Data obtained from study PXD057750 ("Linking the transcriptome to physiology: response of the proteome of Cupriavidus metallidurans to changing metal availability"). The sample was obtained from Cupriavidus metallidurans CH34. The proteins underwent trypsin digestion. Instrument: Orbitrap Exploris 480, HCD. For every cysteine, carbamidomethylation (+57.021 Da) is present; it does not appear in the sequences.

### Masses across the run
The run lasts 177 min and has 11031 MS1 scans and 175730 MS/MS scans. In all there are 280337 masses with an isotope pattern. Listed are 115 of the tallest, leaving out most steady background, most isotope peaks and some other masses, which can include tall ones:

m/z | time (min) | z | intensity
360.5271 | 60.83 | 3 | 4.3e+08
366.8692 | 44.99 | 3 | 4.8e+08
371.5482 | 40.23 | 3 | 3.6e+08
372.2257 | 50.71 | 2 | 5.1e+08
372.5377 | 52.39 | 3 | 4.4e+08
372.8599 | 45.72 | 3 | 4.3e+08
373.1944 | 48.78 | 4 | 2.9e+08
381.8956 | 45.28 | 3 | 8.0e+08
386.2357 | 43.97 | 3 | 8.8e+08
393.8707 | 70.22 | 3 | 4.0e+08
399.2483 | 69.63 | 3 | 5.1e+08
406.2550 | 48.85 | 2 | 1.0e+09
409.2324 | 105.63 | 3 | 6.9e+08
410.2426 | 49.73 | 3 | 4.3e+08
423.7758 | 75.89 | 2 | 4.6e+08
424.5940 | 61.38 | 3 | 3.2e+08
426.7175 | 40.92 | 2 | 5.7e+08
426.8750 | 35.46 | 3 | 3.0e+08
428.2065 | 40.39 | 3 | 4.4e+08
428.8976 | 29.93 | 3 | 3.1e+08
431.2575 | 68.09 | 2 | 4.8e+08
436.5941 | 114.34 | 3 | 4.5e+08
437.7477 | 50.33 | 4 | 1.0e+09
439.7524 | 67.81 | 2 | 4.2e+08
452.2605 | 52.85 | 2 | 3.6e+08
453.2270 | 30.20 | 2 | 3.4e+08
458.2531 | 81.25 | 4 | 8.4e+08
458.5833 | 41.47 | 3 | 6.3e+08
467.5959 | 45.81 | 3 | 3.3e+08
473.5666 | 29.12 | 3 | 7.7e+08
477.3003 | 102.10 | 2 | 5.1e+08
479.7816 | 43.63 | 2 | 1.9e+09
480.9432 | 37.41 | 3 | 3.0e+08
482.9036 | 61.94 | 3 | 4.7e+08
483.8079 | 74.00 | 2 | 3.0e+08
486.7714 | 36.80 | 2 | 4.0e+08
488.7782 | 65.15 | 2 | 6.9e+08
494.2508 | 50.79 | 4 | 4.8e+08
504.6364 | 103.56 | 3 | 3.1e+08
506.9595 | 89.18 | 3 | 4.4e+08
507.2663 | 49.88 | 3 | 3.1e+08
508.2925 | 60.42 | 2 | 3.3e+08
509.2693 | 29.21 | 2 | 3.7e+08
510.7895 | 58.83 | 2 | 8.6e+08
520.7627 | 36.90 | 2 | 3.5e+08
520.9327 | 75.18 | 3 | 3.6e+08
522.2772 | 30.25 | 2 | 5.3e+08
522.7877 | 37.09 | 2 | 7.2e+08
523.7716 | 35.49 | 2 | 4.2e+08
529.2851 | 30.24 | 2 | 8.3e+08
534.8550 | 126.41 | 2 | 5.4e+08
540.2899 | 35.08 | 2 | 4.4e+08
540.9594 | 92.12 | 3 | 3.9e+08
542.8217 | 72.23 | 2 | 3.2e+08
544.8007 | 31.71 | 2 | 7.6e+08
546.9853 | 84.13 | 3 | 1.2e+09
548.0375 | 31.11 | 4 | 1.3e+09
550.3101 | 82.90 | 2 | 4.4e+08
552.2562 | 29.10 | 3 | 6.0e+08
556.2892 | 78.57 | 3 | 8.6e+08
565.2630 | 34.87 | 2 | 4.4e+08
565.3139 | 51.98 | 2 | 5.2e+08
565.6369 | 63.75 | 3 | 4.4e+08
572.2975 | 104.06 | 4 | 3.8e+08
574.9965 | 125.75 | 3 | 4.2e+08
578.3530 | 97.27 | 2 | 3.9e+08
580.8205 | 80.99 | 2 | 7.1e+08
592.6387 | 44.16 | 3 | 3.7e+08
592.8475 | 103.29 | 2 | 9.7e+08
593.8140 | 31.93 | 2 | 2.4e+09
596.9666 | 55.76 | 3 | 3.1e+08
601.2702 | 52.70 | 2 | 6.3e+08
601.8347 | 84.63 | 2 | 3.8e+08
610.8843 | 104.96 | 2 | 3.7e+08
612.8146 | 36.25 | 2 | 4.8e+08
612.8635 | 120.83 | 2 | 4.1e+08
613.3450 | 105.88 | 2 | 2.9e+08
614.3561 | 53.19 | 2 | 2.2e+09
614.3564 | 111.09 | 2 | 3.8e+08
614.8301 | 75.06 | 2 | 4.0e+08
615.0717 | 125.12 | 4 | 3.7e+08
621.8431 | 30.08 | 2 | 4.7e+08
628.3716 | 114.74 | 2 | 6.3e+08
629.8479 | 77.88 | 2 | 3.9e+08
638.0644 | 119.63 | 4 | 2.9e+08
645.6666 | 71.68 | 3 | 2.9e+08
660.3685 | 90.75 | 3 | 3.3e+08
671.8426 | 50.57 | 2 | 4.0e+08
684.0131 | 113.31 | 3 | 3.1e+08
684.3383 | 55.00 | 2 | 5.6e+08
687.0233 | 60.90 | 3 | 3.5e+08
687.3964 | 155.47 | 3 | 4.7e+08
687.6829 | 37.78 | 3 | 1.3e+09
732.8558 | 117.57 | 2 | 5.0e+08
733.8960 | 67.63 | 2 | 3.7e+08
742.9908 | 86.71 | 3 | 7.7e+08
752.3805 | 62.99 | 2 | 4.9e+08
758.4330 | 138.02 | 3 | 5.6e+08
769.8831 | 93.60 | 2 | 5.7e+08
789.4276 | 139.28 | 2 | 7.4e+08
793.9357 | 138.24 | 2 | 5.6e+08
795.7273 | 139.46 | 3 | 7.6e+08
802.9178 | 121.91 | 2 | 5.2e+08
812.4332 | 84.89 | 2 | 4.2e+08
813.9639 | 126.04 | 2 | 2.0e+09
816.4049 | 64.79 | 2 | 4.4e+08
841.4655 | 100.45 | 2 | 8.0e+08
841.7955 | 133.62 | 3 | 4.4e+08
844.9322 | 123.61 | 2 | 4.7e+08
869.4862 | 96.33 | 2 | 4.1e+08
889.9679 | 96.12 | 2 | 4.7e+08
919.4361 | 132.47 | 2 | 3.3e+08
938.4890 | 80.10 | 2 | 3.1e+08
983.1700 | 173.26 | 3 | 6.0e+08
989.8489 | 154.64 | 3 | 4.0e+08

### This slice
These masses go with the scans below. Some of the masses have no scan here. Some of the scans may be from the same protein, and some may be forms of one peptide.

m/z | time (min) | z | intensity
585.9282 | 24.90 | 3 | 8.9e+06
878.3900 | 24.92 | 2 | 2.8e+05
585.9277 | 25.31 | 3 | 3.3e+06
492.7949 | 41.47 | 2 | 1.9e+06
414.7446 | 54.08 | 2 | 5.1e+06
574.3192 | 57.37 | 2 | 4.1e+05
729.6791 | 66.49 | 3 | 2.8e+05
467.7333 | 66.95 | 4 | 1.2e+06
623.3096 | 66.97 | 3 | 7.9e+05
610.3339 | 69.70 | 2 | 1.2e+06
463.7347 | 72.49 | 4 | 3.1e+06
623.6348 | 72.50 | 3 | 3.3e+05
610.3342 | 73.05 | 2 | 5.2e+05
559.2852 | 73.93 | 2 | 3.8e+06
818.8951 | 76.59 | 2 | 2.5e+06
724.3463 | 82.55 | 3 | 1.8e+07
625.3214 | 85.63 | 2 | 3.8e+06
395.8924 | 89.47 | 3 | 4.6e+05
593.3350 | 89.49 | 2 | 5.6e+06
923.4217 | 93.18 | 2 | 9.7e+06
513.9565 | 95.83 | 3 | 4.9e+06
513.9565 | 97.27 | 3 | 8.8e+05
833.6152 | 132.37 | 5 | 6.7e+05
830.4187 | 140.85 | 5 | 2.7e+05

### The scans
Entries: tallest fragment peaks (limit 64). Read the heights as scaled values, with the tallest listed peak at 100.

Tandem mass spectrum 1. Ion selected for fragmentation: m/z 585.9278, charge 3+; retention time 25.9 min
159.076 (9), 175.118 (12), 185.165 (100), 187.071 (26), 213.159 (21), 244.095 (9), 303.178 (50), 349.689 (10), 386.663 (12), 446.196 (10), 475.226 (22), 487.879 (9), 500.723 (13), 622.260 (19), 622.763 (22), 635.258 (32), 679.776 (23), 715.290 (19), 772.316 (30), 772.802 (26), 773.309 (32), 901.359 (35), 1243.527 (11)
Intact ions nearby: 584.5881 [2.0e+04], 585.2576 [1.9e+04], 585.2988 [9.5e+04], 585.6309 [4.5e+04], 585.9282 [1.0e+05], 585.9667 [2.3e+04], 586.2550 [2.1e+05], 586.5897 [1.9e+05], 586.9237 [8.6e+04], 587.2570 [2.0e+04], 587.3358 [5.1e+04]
Annotation: y_1 at 175.118 | y_3 at 303.178 | y_5 at 475.226 | y_6 at 635.258 | y_7 at 772.316 | y_7^2 at 386.663 | y_8 at 901.359 | y_9^2 at 500.723 | y_12 at 1243.527 | y_12^2 at 622.260 | y_13^2 at 679.776 | y_14^2 at 715.290 | b_2 at 213.159 | a_2 at 185.165 | int. AD-28 at 159.076 | int. AD at 187.071 | int. ADG at 244.095 | y_12^2 isotope at 622.763
Rank 1: IVNADGGEVEHCGN(+0.98)GAR - high

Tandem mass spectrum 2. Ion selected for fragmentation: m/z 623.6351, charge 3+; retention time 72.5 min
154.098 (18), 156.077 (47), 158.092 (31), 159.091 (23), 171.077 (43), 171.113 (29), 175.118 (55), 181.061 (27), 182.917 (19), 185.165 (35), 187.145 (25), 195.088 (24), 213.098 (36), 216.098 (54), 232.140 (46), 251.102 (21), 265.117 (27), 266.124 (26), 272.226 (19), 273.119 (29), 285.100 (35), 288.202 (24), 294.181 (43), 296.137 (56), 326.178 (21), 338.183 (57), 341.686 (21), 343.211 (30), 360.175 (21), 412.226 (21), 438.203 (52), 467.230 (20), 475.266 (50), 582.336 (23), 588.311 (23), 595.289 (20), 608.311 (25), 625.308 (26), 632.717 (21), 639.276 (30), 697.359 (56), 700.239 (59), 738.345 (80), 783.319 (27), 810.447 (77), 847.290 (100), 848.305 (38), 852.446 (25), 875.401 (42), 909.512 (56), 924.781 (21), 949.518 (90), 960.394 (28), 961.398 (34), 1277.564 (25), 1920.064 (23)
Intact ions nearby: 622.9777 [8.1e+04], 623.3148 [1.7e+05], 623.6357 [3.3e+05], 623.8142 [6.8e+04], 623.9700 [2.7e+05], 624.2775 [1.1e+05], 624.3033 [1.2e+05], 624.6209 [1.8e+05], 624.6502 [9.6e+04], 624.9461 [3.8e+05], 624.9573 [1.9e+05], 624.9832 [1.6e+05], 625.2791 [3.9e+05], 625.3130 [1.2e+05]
Annotation: y_3 at 412.226 | y_5 at 582.336 | y_6 at 697.359 | y_7 at 810.447 | y_8 at 909.512 | b_2 at 285.100 | b_7 at 700.239 | b_8 at 847.290 | b_9 at 960.394 | int. HGA at 266.124 | b_9 isotope at 961.398
Rank 1: M(+15.99)HGAGN(+0.98)DFIVLDGIHQK - medium / MH(+15.99)GAGN(+0.98)DFIVLDGIHQK - very low
The fragments leave the site open.

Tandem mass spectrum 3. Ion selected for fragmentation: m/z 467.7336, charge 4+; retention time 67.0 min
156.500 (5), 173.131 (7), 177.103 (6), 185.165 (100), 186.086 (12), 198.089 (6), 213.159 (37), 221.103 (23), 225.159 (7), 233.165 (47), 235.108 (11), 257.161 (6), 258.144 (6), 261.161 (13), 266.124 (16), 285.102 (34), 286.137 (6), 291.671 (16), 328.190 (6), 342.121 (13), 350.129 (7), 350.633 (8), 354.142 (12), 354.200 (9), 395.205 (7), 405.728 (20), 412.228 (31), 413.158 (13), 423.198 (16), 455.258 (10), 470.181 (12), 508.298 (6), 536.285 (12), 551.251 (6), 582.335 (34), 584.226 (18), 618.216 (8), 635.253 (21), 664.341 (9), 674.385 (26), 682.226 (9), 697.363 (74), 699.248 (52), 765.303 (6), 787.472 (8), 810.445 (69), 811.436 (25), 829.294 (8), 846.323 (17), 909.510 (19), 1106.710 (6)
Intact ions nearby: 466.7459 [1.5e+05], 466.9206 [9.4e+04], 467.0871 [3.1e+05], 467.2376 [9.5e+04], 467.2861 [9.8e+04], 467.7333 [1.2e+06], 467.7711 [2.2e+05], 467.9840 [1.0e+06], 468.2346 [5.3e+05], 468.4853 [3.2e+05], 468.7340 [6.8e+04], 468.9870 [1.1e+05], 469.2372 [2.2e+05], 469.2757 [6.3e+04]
Annotation: y_3 at 412.228 | y_5 at 582.335 | y_5^2 at 291.671 | y_6 at 697.363 | y_7 at 810.445 | y_7^2 at 405.728 | y_8 at 909.510 | y_8^2 at 455.258 | b_2 at 285.102 | b_3 at 342.121 | b_4 at 413.158 | b_5 at 470.181 | b_6 at 584.226 | b_7 at 699.248 | b_7^2 at 350.129 | b_8 at 846.323 | y_2-18 at 257.161 | y_2-17 at 258.144 | y_3-17 at 395.205 | b_2-64 at 221.103 | b_7-64 at 635.253 | b_7-17 at 682.226 | b_8-17 at 829.294 | int. IV-28 at 185.165 | int. GAG at 186.086 | int. IV at 213.159 | int. FI-28 at 233.165 | int. FI at 261.161 | int. HQ at 266.124 | int. LDG at 286.137 | int. DGIH at 423.198
Rank 1: M(+15.99)HGAGNDFIVLDGIHQK - high

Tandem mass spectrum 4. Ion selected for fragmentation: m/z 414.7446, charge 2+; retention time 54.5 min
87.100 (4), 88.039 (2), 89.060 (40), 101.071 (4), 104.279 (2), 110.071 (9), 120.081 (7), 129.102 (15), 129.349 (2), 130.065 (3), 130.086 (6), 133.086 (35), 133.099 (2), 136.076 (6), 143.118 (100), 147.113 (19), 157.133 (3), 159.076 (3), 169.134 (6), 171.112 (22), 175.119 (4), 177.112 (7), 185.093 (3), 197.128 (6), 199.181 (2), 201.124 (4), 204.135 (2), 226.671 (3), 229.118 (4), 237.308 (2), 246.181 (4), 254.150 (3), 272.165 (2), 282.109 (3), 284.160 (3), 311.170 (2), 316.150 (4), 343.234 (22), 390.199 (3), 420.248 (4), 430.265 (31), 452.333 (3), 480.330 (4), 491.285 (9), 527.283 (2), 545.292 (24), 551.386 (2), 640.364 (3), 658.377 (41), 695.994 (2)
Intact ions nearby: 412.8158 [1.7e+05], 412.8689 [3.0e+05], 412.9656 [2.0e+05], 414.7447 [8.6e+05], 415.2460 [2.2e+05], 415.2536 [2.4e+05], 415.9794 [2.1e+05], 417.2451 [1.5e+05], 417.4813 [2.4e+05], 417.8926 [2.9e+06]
Annotation: y_1 at 147.113 | y_2 at 246.181 | y_3 at 343.234 | y_4 at 430.265 | y_5 at 545.292 | y_6 at 658.377 | b_2 at 171.112 | y_1-18 at 129.102 | y_1-17 at 130.086 | y_5-18 at 527.283 | y_6-18 at 640.364 | a_2 at 143.118 | int. PV-28 at 169.134 | int. SP at 185.093 | int. PV at 197.128 | int. LD-28 at 201.124 | int. LD at 229.118 | int. SPV at 284.160 | int. LDS at 316.150 | Imm-D at 88.039
Rank 1: GLLDSPVK - high

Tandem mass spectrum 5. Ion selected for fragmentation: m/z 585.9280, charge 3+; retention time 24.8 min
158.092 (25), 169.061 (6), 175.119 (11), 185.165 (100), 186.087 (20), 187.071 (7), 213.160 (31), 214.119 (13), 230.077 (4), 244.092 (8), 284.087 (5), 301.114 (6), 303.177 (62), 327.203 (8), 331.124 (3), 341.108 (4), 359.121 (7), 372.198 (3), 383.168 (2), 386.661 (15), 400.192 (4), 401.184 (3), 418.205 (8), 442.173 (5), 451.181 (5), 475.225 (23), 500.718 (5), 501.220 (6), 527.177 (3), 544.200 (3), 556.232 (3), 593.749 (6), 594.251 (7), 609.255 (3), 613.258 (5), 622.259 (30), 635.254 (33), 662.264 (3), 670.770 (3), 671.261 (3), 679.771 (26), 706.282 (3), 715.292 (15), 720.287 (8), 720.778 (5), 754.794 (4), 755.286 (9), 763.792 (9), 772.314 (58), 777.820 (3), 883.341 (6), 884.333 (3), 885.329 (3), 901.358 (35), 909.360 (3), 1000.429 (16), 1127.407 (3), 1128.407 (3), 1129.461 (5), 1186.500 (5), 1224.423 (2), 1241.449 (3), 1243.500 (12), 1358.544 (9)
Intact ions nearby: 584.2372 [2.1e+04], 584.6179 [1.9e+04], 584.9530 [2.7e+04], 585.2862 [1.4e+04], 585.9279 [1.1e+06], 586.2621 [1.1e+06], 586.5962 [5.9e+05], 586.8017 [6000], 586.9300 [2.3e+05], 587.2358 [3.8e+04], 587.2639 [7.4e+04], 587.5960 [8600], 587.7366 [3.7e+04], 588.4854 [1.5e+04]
Same precursor as scan 1. Recurring here: scan 1's y_7, y_7^2, y_8, y_9^2, y_12, y_12^2, y_13^2 and y_14^2.
Annotation: y_1 at 175.119 | y_3 at 303.177 | y_4 at 418.205 | y_5 at 475.225 | y_6 at 635.254 | y_7 at 772.314 | y_7^2 at 386.661 | y_8 at 901.358 | y_8^2 at 451.181 | y_9 at 1000.429 | y_9^2 at 500.718 | y_10 at 1129.461 | y_11 at 1186.500 | y_11^2 at 593.749 | y_12 at 1243.500 | y_12^2 at 622.259 | y_13 at 1358.544 | y_13^2 at 679.771 | y_14^2 at 715.292 | b_2 at 213.160 | b_3 at 327.203 | y_1-17 at 158.092 | y_4-18 at 400.192 | y_7-17 at 755.286 | y_8-18 at 883.341 | y_8-17 at 884.333 | y_8-18^2 at 442.173 | y_10-18^2 at 556.232 | y_12-18^2 at 613.258 | y_13-18^2 at 670.770 | y_13-17^2 at 671.261 | y_14-18^2 at 706.282 | y_15-17^2 at 763.792 | a_2 at 185.165 | int. NA at 186.087 | int. AD at 187.071 | int. VN at 214.119 | int. DGG at 230.077 | int. ADG at 244.092 | int. NAD at 301.114 | int. DGGE at 359.121 | y_9^2 isotope at 501.220 | y_11^2 isotope at 594.251
Rank 1: IVNADGGEVEHCGN(+0.98)GAR - high

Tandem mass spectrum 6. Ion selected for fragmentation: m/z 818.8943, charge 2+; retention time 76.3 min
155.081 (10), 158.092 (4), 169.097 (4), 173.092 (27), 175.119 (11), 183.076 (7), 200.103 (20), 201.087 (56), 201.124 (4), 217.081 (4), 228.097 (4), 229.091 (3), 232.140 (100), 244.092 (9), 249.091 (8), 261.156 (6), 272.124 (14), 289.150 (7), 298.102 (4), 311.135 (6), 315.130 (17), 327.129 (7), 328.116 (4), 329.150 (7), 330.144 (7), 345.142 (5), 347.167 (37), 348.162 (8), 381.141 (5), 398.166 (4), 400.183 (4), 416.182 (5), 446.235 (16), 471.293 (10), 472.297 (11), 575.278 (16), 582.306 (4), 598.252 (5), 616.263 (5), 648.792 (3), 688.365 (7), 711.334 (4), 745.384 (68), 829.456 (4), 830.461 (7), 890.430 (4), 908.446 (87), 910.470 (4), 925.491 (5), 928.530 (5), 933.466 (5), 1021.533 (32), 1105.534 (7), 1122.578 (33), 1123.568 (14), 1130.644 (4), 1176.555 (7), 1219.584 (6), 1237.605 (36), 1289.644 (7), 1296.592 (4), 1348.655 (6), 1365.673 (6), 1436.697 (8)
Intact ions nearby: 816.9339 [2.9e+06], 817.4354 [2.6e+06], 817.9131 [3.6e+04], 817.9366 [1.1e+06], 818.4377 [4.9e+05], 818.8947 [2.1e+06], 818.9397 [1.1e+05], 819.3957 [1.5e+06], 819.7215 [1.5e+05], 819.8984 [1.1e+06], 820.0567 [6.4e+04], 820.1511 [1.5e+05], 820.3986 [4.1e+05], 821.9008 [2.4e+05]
Annotation: y_1 at 175.119 | y_2 at 232.140 | y_3 at 347.167 | y_4 at 446.235 | y_5 at 575.278 | y_6 at 688.365 | y_7 at 745.384 | y_8 at 908.446 | y_9 at 1021.533 | y_10 at 1122.578 | y_11 at 1237.605 | y_12 at 1365.673 | y_13 at 1436.697 | b_2 at 201.087 | b_3 at 272.124 | b_4 at 400.183 | b_6 at 616.263 | y_1-17 at 158.092 | y_3-17 at 330.144 | y_8-18 at 890.430 | y_11-18 at 1219.584 | b_2-18 at 183.076 | b_6-18 at 598.252 | b_7-18 at 711.334 | a_2 at 173.092 | int. AQ at 200.103 | int. DT at 217.081 | int. QD at 244.092 | int. AQD at 315.130 | int. QDT-18 at 327.129 | int. QDT at 345.142
Rank 1: AEAQDTLYGLEVN(+0.98)GR - high

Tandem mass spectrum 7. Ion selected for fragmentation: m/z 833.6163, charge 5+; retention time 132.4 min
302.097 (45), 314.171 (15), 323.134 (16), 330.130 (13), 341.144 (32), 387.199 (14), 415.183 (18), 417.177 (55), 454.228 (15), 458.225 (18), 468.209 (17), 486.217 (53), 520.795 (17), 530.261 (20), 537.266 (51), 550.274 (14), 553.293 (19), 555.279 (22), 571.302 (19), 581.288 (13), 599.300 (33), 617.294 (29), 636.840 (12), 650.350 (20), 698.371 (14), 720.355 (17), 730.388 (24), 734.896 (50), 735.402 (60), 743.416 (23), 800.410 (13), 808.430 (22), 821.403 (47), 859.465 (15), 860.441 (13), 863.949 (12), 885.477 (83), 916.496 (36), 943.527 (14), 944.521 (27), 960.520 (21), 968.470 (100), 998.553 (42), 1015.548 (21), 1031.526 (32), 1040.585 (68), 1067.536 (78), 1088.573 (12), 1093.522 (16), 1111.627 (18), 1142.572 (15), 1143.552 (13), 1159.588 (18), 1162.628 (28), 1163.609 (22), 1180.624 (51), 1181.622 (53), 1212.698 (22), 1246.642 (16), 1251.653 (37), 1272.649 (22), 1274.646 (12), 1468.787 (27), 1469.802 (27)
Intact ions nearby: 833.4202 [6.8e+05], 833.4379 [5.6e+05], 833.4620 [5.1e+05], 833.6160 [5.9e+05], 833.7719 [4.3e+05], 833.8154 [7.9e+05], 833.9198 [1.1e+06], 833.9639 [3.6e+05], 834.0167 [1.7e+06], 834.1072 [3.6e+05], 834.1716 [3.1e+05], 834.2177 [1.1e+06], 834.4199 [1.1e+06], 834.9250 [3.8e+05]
Annotation: y_4 at 550.274 | y_7 at 859.465 | y_8 at 916.496 | y_9 at 1031.526 | y_10 at 1159.588 | y_10^3 at 387.199 | y_11 at 1272.649 | y_11^2 at 636.840 | y_13 at 1468.787 | y_13^2 at 734.896 | y_14^2 at 808.430 | b_3 at 417.177 | b_4 at 530.261 | b_5 at 617.294 | y_10-17 at 1142.572 | y_15-17^2 at 863.949 | int. VDD at 330.130 | y_13^2 isotope at 735.402 | y_13 isotope at 1469.802
Rank 1: TEWISPVSM(+15.99)GNPHAVQIVDDVEQFPVLQDGPVIEHHK - fairly high
Likely interfering peptide: DVVQQATQQLAEFPTVQALQQR (3+, m/z 833.44): b_3 at 314.171 | y_6 at 743.416 | y_8 at 943.527 | y_9 at 1040.585

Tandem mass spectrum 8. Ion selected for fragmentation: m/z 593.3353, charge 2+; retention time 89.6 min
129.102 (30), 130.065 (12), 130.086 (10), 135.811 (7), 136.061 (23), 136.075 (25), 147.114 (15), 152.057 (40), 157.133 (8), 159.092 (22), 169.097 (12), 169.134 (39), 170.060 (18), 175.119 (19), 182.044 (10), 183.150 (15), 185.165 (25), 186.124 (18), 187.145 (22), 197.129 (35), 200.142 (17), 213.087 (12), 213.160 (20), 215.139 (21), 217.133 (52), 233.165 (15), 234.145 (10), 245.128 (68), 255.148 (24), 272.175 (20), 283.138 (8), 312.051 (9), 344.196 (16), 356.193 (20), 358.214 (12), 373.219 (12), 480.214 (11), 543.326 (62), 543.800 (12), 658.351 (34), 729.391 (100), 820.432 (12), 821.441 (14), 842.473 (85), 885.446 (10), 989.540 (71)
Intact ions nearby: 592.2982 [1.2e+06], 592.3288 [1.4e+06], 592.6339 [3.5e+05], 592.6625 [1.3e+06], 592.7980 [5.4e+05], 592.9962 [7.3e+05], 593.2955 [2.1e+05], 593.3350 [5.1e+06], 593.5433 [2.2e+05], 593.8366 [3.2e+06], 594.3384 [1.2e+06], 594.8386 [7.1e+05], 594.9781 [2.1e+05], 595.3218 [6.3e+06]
Annotation: y_1 at 175.119 | y_3 at 373.219 | y_5 at 543.326 | y_6 at 658.351 | y_7 at 729.391 | y_8 at 842.473 | y_9 at 989.540 | y_10^2 at 543.800 | b_2 at 197.129 | b_3 at 344.196 | y_3-17 at 356.193 | a_2 at 169.134 | int. PF-28 at 217.133 | int. PF at 245.128 | int. PFI at 358.214
Rank 1: VPFIADGLPTR - high

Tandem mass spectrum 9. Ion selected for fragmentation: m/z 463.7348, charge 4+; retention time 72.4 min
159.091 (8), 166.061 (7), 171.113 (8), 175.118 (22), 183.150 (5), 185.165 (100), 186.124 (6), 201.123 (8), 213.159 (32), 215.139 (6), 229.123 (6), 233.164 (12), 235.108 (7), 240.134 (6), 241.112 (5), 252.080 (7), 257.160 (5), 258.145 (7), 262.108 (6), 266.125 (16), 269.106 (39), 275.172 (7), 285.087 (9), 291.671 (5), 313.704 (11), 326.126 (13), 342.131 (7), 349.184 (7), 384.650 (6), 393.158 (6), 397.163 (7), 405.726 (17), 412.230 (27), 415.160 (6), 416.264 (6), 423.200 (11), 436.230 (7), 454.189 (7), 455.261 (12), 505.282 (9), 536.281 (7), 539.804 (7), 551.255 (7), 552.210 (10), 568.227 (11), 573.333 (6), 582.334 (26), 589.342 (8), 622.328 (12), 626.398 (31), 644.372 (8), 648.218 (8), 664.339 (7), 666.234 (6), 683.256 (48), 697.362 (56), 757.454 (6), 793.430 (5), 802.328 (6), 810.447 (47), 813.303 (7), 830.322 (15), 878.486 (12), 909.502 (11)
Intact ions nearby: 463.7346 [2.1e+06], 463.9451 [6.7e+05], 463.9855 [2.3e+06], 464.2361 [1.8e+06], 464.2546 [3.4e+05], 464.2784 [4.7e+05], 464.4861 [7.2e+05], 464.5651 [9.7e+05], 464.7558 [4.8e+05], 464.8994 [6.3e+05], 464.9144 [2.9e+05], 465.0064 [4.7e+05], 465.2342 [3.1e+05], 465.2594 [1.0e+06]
Against scan 3, the neutral mass is about 16.00 Da lighter. Recurring here: scan 3's y_3, y_5, y_5^2, y_6, y_7, y_7^2 and y_8^2. Moved by the same mass: that scan's b_2 to 269.106, b_3 to 326.126, b_4 to 397.163, b_5 to 454.189, b_6 to 568.227.
Annotation: y_2 at 275.172 | y_3 at 412.230 | y_5 at 582.334 | y_5^2 at 291.671 | y_6 at 697.362 | y_6^2 at 349.184 | y_7 at 810.447 | y_7^2 at 405.726 | y_8^2 at 455.261 | b_2 at 269.106 | b_3 at 326.126 | b_4 at 397.163 | b_5 at 454.189 | b_6 at 568.227 | b_7 at 683.256 | b_7^2 at 342.131 | b_8 at 830.322 | y_2-18 at 257.160 | y_2-17 at 258.145 | b_7-17 at 666.234 | b_8-17 at 813.303 | a_2 at 241.112 | a_8 at 802.328 | int. GI at 171.113 | int. IV-28 at 185.165 | int. IV at 213.159 | int. HQ at 266.125 | int. DGIH at 423.200 | int. GIHQ at 436.230
Rank 1: MHGAGNDFIVLDGIHQK - high

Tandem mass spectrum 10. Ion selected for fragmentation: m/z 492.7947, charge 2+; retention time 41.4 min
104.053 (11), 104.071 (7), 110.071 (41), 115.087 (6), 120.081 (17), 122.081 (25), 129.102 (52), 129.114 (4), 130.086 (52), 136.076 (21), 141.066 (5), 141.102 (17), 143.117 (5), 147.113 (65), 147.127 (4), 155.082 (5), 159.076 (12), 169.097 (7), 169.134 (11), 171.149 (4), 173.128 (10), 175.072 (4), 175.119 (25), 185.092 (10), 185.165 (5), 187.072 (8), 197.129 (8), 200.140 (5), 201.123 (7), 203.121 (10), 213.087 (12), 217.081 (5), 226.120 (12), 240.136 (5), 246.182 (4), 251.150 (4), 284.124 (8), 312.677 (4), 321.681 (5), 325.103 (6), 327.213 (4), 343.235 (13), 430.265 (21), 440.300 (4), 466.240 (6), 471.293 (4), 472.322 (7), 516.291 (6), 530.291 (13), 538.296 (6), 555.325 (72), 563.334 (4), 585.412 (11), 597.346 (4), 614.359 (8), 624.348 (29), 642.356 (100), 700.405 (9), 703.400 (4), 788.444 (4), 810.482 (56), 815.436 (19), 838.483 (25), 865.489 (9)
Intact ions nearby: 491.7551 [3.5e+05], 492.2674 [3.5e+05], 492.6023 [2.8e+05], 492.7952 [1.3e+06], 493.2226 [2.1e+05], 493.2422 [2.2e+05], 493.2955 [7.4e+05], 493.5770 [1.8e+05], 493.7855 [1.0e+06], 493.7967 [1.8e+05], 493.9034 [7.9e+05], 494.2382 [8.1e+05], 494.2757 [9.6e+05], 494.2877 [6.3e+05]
Compared with scan 4, the neutral mass is about 156.10 Da heavier. Shared peaks include that scan's y_1, y_2, y_3 and y_4. Shifted by that mass: scan 4's b_2 to 327.213 (b_3 here).
Annotation: y_1 at 147.113 | y_2 at 246.182 | y_3 at 343.235 | y_4 at 430.265 | b_3 at 327.213 | b_4 at 440.300 | b_5 at 555.325 | b_6 at 642.356 | b_6^2 at 321.681 | b_8 at 838.483 | y_1-18 at 129.102 | y_1-17 at 130.086 | y_8-18 at 810.482 | b_5-17 at 538.296 | b_6-18 at 624.348 | b_6-18^2 at 312.677 | a_1 at 129.114 | a_6 at 614.359 | int. PV-28 at 169.134 | int. SP at 185.092 | int. PV at 197.129
Rank 1: RGLLDSPVK - high
Likely interfering peptide: APDALNNLR (2+, m/z 492.27): b_2 at 169.097 | y_1 at 175.119 | b_3 at 284.124 | y_4 at 516.291 | y_6 at 700.405 | y_7 at 815.436

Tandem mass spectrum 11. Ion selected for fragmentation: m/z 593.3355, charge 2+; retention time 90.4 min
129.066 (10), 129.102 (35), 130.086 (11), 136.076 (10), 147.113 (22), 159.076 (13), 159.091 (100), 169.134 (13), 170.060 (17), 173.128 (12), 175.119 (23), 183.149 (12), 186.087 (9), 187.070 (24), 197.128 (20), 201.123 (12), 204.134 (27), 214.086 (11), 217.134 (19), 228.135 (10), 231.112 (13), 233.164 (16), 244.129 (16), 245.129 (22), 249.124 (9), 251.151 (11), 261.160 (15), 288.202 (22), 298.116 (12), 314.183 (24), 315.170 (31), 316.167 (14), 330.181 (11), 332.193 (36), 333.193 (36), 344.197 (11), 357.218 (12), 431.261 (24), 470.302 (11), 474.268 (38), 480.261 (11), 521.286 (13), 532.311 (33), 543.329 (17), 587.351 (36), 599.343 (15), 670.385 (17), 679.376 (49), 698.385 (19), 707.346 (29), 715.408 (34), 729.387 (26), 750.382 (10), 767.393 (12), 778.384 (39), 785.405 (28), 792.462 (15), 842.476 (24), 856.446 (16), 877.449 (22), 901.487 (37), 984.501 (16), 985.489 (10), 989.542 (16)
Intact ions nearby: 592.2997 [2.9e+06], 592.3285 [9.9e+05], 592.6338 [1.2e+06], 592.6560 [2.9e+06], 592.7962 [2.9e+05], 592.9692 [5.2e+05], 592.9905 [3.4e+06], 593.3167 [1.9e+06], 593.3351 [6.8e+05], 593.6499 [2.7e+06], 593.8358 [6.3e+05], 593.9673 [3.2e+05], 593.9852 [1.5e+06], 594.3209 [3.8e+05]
The same precursor as scan 8. Recurring here: that scan's b_2, b_3, y_1, y_5, y_7, y_8 and y_9.
Annotation: y_1 at 175.119 | y_5 at 543.329 | y_7 at 729.387 | y_8 at 842.476 | y_9 at 989.542 | b_2 at 197.128 | b_3 at 344.197 | a_2 at 169.134
Rank 1: VPFIADGLPTR - fairly high
Likely interfering peptide: HLQAAGEAVWQIGEIR (3+, m/z 593.32): b_2 at 251.151 | y_2 at 288.202 | y_4 at 474.268 | b_5 at 521.286 | y_5 at 587.351 | b_7 at 707.346 | y_6 at 715.408 | b_8 at 778.384 | b_9 at 877.449 | y_7 at 901.487

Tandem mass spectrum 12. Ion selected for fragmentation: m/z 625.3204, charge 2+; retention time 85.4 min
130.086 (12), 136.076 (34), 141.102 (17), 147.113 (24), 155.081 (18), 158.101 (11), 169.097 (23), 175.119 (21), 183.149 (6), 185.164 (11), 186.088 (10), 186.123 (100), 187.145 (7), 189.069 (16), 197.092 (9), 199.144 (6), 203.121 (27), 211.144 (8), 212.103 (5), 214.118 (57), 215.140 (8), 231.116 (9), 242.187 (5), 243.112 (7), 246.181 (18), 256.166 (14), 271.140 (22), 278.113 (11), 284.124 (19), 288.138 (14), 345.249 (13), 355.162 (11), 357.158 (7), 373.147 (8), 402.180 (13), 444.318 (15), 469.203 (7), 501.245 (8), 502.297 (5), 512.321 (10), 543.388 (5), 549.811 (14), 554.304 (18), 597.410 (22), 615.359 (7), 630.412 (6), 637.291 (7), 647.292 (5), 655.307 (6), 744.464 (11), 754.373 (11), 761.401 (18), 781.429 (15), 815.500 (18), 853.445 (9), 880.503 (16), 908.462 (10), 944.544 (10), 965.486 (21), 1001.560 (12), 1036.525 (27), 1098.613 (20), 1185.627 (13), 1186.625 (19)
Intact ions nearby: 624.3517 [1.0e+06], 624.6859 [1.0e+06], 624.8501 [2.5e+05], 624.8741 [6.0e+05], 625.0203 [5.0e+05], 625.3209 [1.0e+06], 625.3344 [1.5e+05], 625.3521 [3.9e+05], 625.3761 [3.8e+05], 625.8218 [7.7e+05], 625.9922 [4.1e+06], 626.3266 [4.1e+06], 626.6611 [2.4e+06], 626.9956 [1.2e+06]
Annotation: y_1 at 175.119 | y_4 at 502.297 | y_6 at 761.401 | y_7 at 908.462 | y_8 at 965.486 | y_9 at 1036.525 | b_2 at 214.118 | b_2-17 at 197.092 | a_2 at 186.123
Rank 1: VNAGFMQIVDR - high
Likely interfering peptide: AALIVNLPGQPR (2+, m/z 624.87): b_3 at 256.166 | y_5 at 554.304 | y_7 at 781.429 | y_8 at 880.503

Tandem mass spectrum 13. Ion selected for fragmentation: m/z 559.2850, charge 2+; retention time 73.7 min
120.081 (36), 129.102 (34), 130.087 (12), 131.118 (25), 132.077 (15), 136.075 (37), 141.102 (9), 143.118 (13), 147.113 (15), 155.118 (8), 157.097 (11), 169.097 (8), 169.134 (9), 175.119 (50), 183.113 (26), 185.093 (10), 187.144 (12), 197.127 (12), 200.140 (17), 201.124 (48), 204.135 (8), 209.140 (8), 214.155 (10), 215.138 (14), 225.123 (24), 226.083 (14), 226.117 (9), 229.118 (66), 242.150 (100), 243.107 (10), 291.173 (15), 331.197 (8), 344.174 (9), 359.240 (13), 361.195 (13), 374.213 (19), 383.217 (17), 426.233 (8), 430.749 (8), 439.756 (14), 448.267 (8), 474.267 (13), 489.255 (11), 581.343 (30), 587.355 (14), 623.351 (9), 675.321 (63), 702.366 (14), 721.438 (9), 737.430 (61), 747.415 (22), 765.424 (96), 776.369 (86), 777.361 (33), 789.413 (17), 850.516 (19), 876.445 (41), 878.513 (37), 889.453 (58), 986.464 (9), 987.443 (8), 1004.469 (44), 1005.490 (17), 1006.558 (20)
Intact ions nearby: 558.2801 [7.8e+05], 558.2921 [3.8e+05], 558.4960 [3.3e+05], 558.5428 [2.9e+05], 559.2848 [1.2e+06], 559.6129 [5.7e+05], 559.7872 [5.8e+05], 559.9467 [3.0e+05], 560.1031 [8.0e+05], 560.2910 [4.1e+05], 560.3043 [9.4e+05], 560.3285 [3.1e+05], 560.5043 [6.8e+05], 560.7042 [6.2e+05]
Annotation: y_1 at 175.119 | y_2 at 361.195 | y_3 at 489.255 | y_5 at 675.321 | y_6 at 776.369 | y_7 at 889.453 | y_8 at 1004.469 | b_2 at 229.118 | y_2-17 at 344.174 | y_8-18 at 986.464 | y_8-17 at 987.443 | a_2 at 201.124
Rank 1: LDLTDAQWR - high

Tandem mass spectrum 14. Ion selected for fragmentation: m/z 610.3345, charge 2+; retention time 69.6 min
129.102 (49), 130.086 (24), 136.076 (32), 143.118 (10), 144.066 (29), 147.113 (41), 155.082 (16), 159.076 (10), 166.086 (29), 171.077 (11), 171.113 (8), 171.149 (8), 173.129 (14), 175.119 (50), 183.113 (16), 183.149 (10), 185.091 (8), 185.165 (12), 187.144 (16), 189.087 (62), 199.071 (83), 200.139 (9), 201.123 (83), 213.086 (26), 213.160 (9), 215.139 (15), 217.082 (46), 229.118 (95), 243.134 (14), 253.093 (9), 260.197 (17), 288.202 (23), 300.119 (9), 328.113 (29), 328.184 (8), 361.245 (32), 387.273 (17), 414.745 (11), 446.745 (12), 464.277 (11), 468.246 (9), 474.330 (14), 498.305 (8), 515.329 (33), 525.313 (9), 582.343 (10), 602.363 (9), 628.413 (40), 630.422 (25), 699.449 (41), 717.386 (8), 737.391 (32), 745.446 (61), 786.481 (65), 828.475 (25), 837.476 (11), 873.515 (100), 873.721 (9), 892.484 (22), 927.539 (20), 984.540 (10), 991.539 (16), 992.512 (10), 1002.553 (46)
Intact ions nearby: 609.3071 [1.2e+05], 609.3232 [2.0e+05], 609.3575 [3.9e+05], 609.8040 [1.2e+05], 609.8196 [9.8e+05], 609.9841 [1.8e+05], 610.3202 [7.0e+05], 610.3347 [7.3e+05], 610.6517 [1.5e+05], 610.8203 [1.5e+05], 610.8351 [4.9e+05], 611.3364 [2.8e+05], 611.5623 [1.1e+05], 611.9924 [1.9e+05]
Annotation: y_1 at 147.113 | y_2 at 260.197 | y_3 at 361.245 | y_4 at 474.330 | y_6 at 630.422 | y_7 at 745.446 | y_8 at 892.484 | y_8^2 at 446.745 | y_9 at 991.539 | b_2 at 229.118 | b_3 at 328.184 | y_1-18 at 129.102 | y_1-17 at 130.086 | y_8-64^2 at 414.745 | a_2 at 201.123
Rank 1: VEVM(+15.99)N(+0.98)GVITLK - high

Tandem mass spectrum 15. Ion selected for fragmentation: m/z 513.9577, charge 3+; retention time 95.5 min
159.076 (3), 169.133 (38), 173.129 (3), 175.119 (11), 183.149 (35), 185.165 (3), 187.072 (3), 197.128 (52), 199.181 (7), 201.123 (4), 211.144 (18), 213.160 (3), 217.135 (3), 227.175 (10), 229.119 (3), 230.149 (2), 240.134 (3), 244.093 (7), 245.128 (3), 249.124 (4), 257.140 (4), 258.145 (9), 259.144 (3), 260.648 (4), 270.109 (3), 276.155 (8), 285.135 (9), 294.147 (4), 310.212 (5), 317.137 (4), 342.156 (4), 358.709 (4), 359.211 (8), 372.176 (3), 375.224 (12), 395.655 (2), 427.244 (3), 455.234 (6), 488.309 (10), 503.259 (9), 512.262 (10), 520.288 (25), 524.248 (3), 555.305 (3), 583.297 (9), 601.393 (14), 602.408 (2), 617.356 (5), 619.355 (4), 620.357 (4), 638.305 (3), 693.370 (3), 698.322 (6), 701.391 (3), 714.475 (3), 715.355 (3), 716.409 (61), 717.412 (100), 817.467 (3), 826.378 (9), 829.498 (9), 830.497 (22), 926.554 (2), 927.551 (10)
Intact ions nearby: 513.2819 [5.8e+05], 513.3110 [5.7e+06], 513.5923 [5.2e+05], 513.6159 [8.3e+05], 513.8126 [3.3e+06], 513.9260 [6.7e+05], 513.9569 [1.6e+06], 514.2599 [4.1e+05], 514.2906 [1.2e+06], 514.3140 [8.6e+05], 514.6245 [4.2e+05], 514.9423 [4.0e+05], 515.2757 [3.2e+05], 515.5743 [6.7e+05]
Annotation: y_2 at 276.155 | y_3 at 375.224 | y_4 at 488.309 | y_5 at 601.393 | y_6 at 714.475 | b_2 at 285.135 | b_3 at 342.156 | b_4 at 455.234 | b_5 at 512.262 | b_6 at 583.297 | b_7 at 698.322 | b_8 at 826.378 | y_2-18 at 258.145 | y_12-18^2 at 619.355 | a_2 at 257.140 | a_4 at 427.244 | a_6 at 555.305
Rank 1: HFGIGADQILIVEK - high
Likely interfering peptide: VPLPVPFTR (2+, m/z 513.31): y_1 at 175.119 | b_2 at 197.128 | b_3 at 310.212 | y_4 at 520.288 | y_6 at 716.409 | y_7 at 829.498

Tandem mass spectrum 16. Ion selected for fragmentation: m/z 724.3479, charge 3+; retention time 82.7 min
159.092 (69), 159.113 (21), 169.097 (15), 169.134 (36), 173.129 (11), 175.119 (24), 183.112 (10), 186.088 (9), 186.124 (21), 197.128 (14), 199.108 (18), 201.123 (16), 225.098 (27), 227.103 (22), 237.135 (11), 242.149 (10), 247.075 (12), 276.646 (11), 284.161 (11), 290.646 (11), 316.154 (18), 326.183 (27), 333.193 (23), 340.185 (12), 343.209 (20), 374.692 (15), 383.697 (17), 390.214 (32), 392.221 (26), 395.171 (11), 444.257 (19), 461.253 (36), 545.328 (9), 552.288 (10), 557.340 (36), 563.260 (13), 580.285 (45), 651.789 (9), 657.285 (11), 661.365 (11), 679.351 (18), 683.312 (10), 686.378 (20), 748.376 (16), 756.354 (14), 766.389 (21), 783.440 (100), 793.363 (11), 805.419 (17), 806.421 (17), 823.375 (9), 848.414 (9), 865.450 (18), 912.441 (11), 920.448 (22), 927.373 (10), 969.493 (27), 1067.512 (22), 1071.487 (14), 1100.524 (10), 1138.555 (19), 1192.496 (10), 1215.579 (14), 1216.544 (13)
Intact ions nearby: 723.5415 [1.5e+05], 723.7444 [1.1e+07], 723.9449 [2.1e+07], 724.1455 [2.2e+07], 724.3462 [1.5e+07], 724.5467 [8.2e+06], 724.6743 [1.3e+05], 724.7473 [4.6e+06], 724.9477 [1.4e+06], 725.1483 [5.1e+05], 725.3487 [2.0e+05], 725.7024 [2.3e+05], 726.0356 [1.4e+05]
Annotation: y_1 at 175.119 | y_3 at 343.209 | y_4 at 444.257 | y_5 at 557.340 | y_6 at 686.378 | y_7 at 783.440 | y_7^2 at 392.221 | y_9 at 969.493 | y_10 at 1100.524 | y_11 at 1215.579 | b_2 at 242.149 | b_6 at 657.285 | b_7 at 756.354 | b_10 at 1071.487 | y_3-17 at 326.183 | int. PEL at 340.185
Rank 1: LQDDGQVTVDMGEPELTPAR - high
Likely interfering peptide: GKEQHVSVPVSHFDEDKFESGHAFDGSSIAGWK (5+, m/z 723.74): b_2 at 186.124 | y_2 at 333.193 | y_3 at 390.214 | y_4 at 461.253 | b_5 at 580.285 | y_6 at 661.365 | b_6 at 679.351 | y_8 at 805.419 | b_8 at 865.450 | y_9 at 920.448 | y_10 at 1067.512 | y_11 at 1138.555

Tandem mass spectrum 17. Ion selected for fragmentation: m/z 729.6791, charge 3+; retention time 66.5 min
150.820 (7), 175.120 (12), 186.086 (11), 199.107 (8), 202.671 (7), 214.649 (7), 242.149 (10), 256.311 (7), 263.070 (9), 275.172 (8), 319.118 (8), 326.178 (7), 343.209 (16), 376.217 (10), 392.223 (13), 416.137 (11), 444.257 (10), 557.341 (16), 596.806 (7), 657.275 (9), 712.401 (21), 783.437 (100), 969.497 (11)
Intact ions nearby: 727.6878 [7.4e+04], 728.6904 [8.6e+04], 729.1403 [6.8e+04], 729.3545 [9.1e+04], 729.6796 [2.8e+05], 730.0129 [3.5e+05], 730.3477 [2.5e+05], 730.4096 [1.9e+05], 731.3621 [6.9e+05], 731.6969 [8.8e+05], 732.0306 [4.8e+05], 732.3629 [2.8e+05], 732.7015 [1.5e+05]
Against scan 16, the neutral mass is about 15.99 Da heavier. The peaks in common include that scan's b_6, y_1, y_3, y_4, y_5, y_7, y_7^2 and y_9.
Annotation: y_1 at 175.120 | y_3 at 343.209 | y_4 at 444.257 | y_5 at 557.341 | y_7 at 783.437 | y_7^2 at 392.223 | y_9 at 969.497 | b_2 at 242.149 | b_6 at 657.275 | y_3-17 at 326.178 | int. GQ at 186.086 | int. TP at 199.107 | int. DM(+15.99) at 263.070
Rank 1: LQDDGQVTVDM(+15.99)GEPELTPAR - fairly high

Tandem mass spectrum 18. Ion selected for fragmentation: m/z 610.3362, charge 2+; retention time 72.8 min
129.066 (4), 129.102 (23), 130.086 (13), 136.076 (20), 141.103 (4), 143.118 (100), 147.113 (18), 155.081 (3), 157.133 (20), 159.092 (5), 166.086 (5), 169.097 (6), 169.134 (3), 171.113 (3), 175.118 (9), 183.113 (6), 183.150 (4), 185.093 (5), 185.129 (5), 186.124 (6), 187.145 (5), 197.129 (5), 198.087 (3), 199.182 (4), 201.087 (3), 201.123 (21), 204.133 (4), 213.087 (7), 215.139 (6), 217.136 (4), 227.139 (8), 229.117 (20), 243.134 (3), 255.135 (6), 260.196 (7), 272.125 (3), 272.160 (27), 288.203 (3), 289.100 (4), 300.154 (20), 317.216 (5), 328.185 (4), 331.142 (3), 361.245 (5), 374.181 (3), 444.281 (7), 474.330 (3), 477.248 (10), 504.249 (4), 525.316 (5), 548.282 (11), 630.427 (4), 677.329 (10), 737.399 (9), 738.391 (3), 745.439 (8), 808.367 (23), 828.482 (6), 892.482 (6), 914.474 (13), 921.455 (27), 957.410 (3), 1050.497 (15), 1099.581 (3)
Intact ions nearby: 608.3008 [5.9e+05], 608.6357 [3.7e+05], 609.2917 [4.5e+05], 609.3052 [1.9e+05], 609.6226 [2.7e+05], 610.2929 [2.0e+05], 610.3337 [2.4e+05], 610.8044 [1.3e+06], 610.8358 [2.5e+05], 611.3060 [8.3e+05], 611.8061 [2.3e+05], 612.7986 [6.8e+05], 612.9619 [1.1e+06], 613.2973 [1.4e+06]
Same precursor as scan 14, but 3 min later. Shared peaks include scan 14's b_3, y_1, y_2, y_3, y_4, y_6, y_7 and y_8.
Annotation: y_1 at 147.113 | y_2 at 260.196 | y_3 at 361.245 | y_4 at 474.330 | y_6 at 630.427 | y_7 at 745.439 | y_8 at 892.482 | b_2 at 229.117 | b_3 at 328.185 | y_1-18 at 129.102 | y_1-17 at 130.086 | y_8-64 at 828.482 | a_2 at 201.123
Rank 1: VEVM(+15.99)N(+0.98)GVITLK - high

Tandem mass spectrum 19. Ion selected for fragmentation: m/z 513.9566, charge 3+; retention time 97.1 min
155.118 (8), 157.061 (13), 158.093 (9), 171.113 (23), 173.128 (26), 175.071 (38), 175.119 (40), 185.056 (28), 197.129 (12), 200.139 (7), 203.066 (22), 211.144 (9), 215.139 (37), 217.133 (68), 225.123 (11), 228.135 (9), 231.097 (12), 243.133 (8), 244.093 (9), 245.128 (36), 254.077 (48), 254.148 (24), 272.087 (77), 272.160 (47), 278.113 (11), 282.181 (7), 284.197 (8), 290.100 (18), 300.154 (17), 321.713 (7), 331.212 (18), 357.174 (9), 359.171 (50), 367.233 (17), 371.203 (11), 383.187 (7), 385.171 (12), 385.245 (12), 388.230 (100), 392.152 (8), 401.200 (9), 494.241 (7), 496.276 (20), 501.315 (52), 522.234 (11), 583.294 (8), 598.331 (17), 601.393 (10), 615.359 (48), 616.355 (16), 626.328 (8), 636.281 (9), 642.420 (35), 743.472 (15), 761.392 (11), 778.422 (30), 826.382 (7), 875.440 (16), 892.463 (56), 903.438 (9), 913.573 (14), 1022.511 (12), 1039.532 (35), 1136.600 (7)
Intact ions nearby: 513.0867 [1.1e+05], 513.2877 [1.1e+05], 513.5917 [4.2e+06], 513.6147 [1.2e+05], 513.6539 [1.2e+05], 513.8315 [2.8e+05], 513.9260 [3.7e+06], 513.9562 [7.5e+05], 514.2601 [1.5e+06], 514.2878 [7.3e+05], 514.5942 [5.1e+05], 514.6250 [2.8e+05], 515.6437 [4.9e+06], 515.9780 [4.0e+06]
Same precursor as scan 15, but 2 min later. Shared peaks include that scan's b_6, b_8 and y_5.
Annotation: y_5 at 601.393 | b_6 at 583.294 | b_8 at 826.382 | b_5-18 at 494.241
Rank 1: HFGIGADQILIVEK - low
Likely interfering peptide: DSSIPFNYNLGGVR (3+, m/z 513.59): y_1 at 175.119 | b_2 at 203.066 | b_3 at 290.100 | y_3 at 331.212 | y_4 at 388.230 | y_5 at 501.315 | y_6 at 615.359 | y_7 at 778.422 | y_8 at 892.463 | y_9 at 1039.532

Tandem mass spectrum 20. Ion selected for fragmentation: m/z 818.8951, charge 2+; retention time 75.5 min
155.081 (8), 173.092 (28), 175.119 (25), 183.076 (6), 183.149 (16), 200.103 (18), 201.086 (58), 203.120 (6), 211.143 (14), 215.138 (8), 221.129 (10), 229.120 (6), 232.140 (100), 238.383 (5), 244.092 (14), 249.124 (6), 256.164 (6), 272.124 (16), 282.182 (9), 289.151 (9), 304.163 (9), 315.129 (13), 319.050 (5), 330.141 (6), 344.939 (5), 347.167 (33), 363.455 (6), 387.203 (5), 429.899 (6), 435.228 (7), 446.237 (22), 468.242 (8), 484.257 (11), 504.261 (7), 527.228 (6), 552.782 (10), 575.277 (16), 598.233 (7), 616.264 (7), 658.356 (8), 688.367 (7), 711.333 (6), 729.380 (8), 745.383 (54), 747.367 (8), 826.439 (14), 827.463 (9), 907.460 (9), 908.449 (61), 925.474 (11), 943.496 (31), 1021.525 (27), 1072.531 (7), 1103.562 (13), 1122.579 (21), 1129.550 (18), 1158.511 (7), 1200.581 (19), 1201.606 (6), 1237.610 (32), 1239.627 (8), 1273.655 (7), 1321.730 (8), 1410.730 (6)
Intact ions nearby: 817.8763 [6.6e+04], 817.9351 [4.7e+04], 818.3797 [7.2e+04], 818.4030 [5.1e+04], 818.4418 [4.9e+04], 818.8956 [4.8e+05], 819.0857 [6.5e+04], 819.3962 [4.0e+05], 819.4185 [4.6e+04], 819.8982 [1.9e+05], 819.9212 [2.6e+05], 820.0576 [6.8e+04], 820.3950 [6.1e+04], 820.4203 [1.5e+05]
The same precursor as scan 6. Recurring here: scan 6's y_4, y_5, y_6, y_7, y_8, y_9, y_10 and y_11.
Annotation: y_1 at 175.119 | y_2 at 232.140 | y_3 at 347.167 | y_4 at 446.237 | y_5 at 575.277 | y_6 at 688.367 | y_7 at 745.383 | y_8 at 908.449 | y_9 at 1021.525 | y_10 at 1122.579 | y_11 at 1237.610 | b_2 at 201.086 | b_3 at 272.124 | b_6 at 616.264 | y_3-17 at 330.141 | y_10-18^2 at 552.782 | b_2-18 at 183.076 | b_7-18 at 711.333 | a_2 at 173.092 | int. AQ at 200.103 | int. TL at 215.138 | int. EV at 229.120 | int. QD at 244.092 | int. AQD at 315.129
Rank 1: AEAQDTLYGLEVN(+0.98)GR - high

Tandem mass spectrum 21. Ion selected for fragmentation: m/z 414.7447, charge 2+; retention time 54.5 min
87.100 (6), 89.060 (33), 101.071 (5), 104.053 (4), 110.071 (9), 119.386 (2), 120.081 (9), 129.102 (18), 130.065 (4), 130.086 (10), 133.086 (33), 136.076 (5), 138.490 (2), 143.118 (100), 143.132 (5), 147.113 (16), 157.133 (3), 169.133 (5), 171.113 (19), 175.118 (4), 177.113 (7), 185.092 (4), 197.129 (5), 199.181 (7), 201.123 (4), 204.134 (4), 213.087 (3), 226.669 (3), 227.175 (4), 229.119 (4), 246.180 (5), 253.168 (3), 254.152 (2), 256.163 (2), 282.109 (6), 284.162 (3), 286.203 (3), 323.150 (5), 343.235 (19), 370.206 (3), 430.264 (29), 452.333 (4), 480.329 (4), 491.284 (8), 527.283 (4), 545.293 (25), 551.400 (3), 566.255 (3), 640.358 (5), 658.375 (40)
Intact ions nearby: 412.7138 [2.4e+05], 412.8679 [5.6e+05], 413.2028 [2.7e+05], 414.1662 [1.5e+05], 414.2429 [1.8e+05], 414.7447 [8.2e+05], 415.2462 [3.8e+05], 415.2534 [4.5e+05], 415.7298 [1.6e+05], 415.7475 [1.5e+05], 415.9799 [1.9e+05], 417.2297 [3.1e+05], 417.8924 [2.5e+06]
Same precursor as scan 4 and at about the same time. Recurring here: that scan's b_2, y_1, y_2, y_3, y_4, y_5 and y_6.
Annotation: y_1 at 147.113 | y_2 at 246.180 | y_3 at 343.235 | y_4 at 430.264 | y_5 at 545.293 | y_6 at 658.375 | b_2 at 171.113 | y_1-18 at 129.102 | y_1-17 at 130.086 | y_5-18 at 527.283 | y_6-18 at 640.358 | a_2 at 143.118 | int. PV-28 at 169.133 | int. SP at 185.092 | int. PV at 197.129 | int. LL-28 at 199.181 | int. LD-28 at 201.123 | int. LL at 227.175 | int. LD at 229.119 | int. SPV at 284.162
Rank 1: GLLDSPVK - high

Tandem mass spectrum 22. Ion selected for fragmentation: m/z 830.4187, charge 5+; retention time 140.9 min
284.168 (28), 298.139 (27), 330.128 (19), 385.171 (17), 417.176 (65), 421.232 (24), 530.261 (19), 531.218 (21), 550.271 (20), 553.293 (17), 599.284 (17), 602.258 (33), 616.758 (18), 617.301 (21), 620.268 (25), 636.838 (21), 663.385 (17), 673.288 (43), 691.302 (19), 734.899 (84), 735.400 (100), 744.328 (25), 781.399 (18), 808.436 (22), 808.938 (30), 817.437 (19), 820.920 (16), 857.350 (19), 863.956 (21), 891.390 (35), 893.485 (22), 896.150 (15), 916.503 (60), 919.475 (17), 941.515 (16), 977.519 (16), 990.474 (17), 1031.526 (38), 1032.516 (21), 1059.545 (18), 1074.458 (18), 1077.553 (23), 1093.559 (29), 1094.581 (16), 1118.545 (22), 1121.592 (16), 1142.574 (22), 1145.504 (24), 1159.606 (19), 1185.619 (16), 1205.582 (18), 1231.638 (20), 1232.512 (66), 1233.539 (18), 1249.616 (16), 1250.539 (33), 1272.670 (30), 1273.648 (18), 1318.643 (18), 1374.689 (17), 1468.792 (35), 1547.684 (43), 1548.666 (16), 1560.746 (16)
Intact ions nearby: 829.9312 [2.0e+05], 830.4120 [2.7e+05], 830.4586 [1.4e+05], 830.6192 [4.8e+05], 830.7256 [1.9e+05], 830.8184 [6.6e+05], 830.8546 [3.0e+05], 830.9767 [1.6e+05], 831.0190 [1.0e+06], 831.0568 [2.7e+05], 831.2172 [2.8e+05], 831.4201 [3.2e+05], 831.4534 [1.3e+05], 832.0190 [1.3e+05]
Compared with scan 7, the neutral mass is about 15.99 Da lighter. Shared peaks include scan 7's y_8, y_9, y_10, y_11, y_11^2, y_13, y_13^2 and y_14^2.
Annotation: y_2 at 284.168 | y_3 at 421.232 | y_4 at 550.271 | y_8 at 916.503 | y_9 at 1031.526 | y_10 at 1159.606 | y_11 at 1272.670 | y_11^2 at 636.838 | y_13 at 1468.792 | y_13^2 at 734.899 | y_14^2 at 808.436 | b_3 at 417.176 | b_4 at 530.261 | b_5 at 617.301 | y_10-17 at 1142.574 | y_15-17^2 at 863.956 | y_17-18^2 at 977.519 | b_5-18 at 599.284 | int. VDD at 330.128 | y_13^2 isotope at 735.400 | y_14^2 isotope at 808.938
Rank 1: TEWISPVSMGNPHAVQIVDDVEQFPVLQDGPVIEHHK - fairly high

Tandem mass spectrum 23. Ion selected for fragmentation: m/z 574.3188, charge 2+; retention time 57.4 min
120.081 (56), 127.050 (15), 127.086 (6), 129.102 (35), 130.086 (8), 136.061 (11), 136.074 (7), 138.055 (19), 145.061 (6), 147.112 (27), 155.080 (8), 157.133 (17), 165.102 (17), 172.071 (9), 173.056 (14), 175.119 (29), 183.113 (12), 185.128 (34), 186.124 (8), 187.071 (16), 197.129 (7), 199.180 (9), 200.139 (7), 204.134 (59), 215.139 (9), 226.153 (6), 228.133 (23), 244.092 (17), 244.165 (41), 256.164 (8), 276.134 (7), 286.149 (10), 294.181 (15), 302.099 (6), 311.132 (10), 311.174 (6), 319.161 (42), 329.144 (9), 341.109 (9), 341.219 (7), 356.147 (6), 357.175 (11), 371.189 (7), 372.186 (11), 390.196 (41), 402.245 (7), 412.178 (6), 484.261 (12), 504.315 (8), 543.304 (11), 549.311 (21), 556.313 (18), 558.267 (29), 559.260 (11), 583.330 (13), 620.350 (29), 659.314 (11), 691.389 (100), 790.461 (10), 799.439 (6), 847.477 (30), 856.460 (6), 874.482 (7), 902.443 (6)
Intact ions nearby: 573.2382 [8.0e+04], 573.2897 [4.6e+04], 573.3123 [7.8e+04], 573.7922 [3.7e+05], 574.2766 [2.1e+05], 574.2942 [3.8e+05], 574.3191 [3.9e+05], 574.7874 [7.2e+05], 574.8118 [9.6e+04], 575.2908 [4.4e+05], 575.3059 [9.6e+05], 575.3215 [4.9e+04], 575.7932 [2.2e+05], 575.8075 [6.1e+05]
Annotation: no assignments
Rank 1: not identified

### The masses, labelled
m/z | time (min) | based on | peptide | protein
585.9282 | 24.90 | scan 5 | IVNADGGEVEHCGN(+0.98)GAR | dapF
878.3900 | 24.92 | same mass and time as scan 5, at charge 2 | IVNADGGEVEHCGN(+0.98)GAR | dapF
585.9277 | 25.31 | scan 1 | IVNADGGEVEHCGN(+0.98)GAR | dapF
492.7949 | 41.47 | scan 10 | RGLLDSPVK | dapF
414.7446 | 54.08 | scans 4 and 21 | GLLDSPVK | dapF
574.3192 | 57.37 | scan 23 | unlabelled | -
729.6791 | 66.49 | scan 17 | LQDDGQVTVDM(+15.99)GEPELTPAR | dapF
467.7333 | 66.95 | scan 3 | M(+15.99)HGAGNDFIVLDGIHQK | dapF
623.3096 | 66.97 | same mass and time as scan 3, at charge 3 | M(+15.99)HGAGNDFIVLDGIHQK | dapF
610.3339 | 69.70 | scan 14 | VEVM(+15.99)N(+0.98)GVITLK | dapF
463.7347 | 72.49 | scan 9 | MHGAGNDFIVLDGIHQK | dapF
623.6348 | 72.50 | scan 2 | M(+15.99)HGAGN(+0.98)DFIVLDGIHQK (site uncertain) | dapF
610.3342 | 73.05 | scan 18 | VEVM(+15.99)N(+0.98)GVITLK | dapF
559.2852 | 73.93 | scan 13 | LDLTDAQWR | dapF
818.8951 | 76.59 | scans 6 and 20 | AEAQDTLYGLEVN(+0.98)GR | dapF
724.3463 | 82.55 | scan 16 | LQDDGQVTVDMGEPELTPAR | dapF
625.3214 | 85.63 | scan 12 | VNAGFMQIVDR | dapF
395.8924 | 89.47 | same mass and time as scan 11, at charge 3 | VPFIADGLPTR | dapF
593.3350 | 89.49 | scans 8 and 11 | VPFIADGLPTR | dapF
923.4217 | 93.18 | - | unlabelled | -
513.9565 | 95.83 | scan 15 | HFGIGADQILIVEK | dapF
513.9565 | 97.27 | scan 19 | HFGIGADQILIVEK (uncertain) | dapF, if the peptide is right
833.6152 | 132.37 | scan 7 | TEWISPVSM(+15.99)GNPHAVQIVDDVEQFPVLQDGPVIEHHK | dapF
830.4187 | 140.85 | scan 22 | TEWISPVSMGNPHAVQIVDDVEQFPVLQDGPVIEHHK | dapF

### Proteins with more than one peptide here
- Scans 1, 2, 3, 4, 5, 6, 7, 8, 9, 10, 11, 12, 13, 14, 15, 16, 17, 18, 20, 21 and 22: 12 peptides of Diaminopimelate epimerase (dapF, Q1LS37). These scans cover residues 8-33, 39-52, 64-80, 99-192, 198-208 and 240-248 of its 288 residues. Scan 19 may belong here too.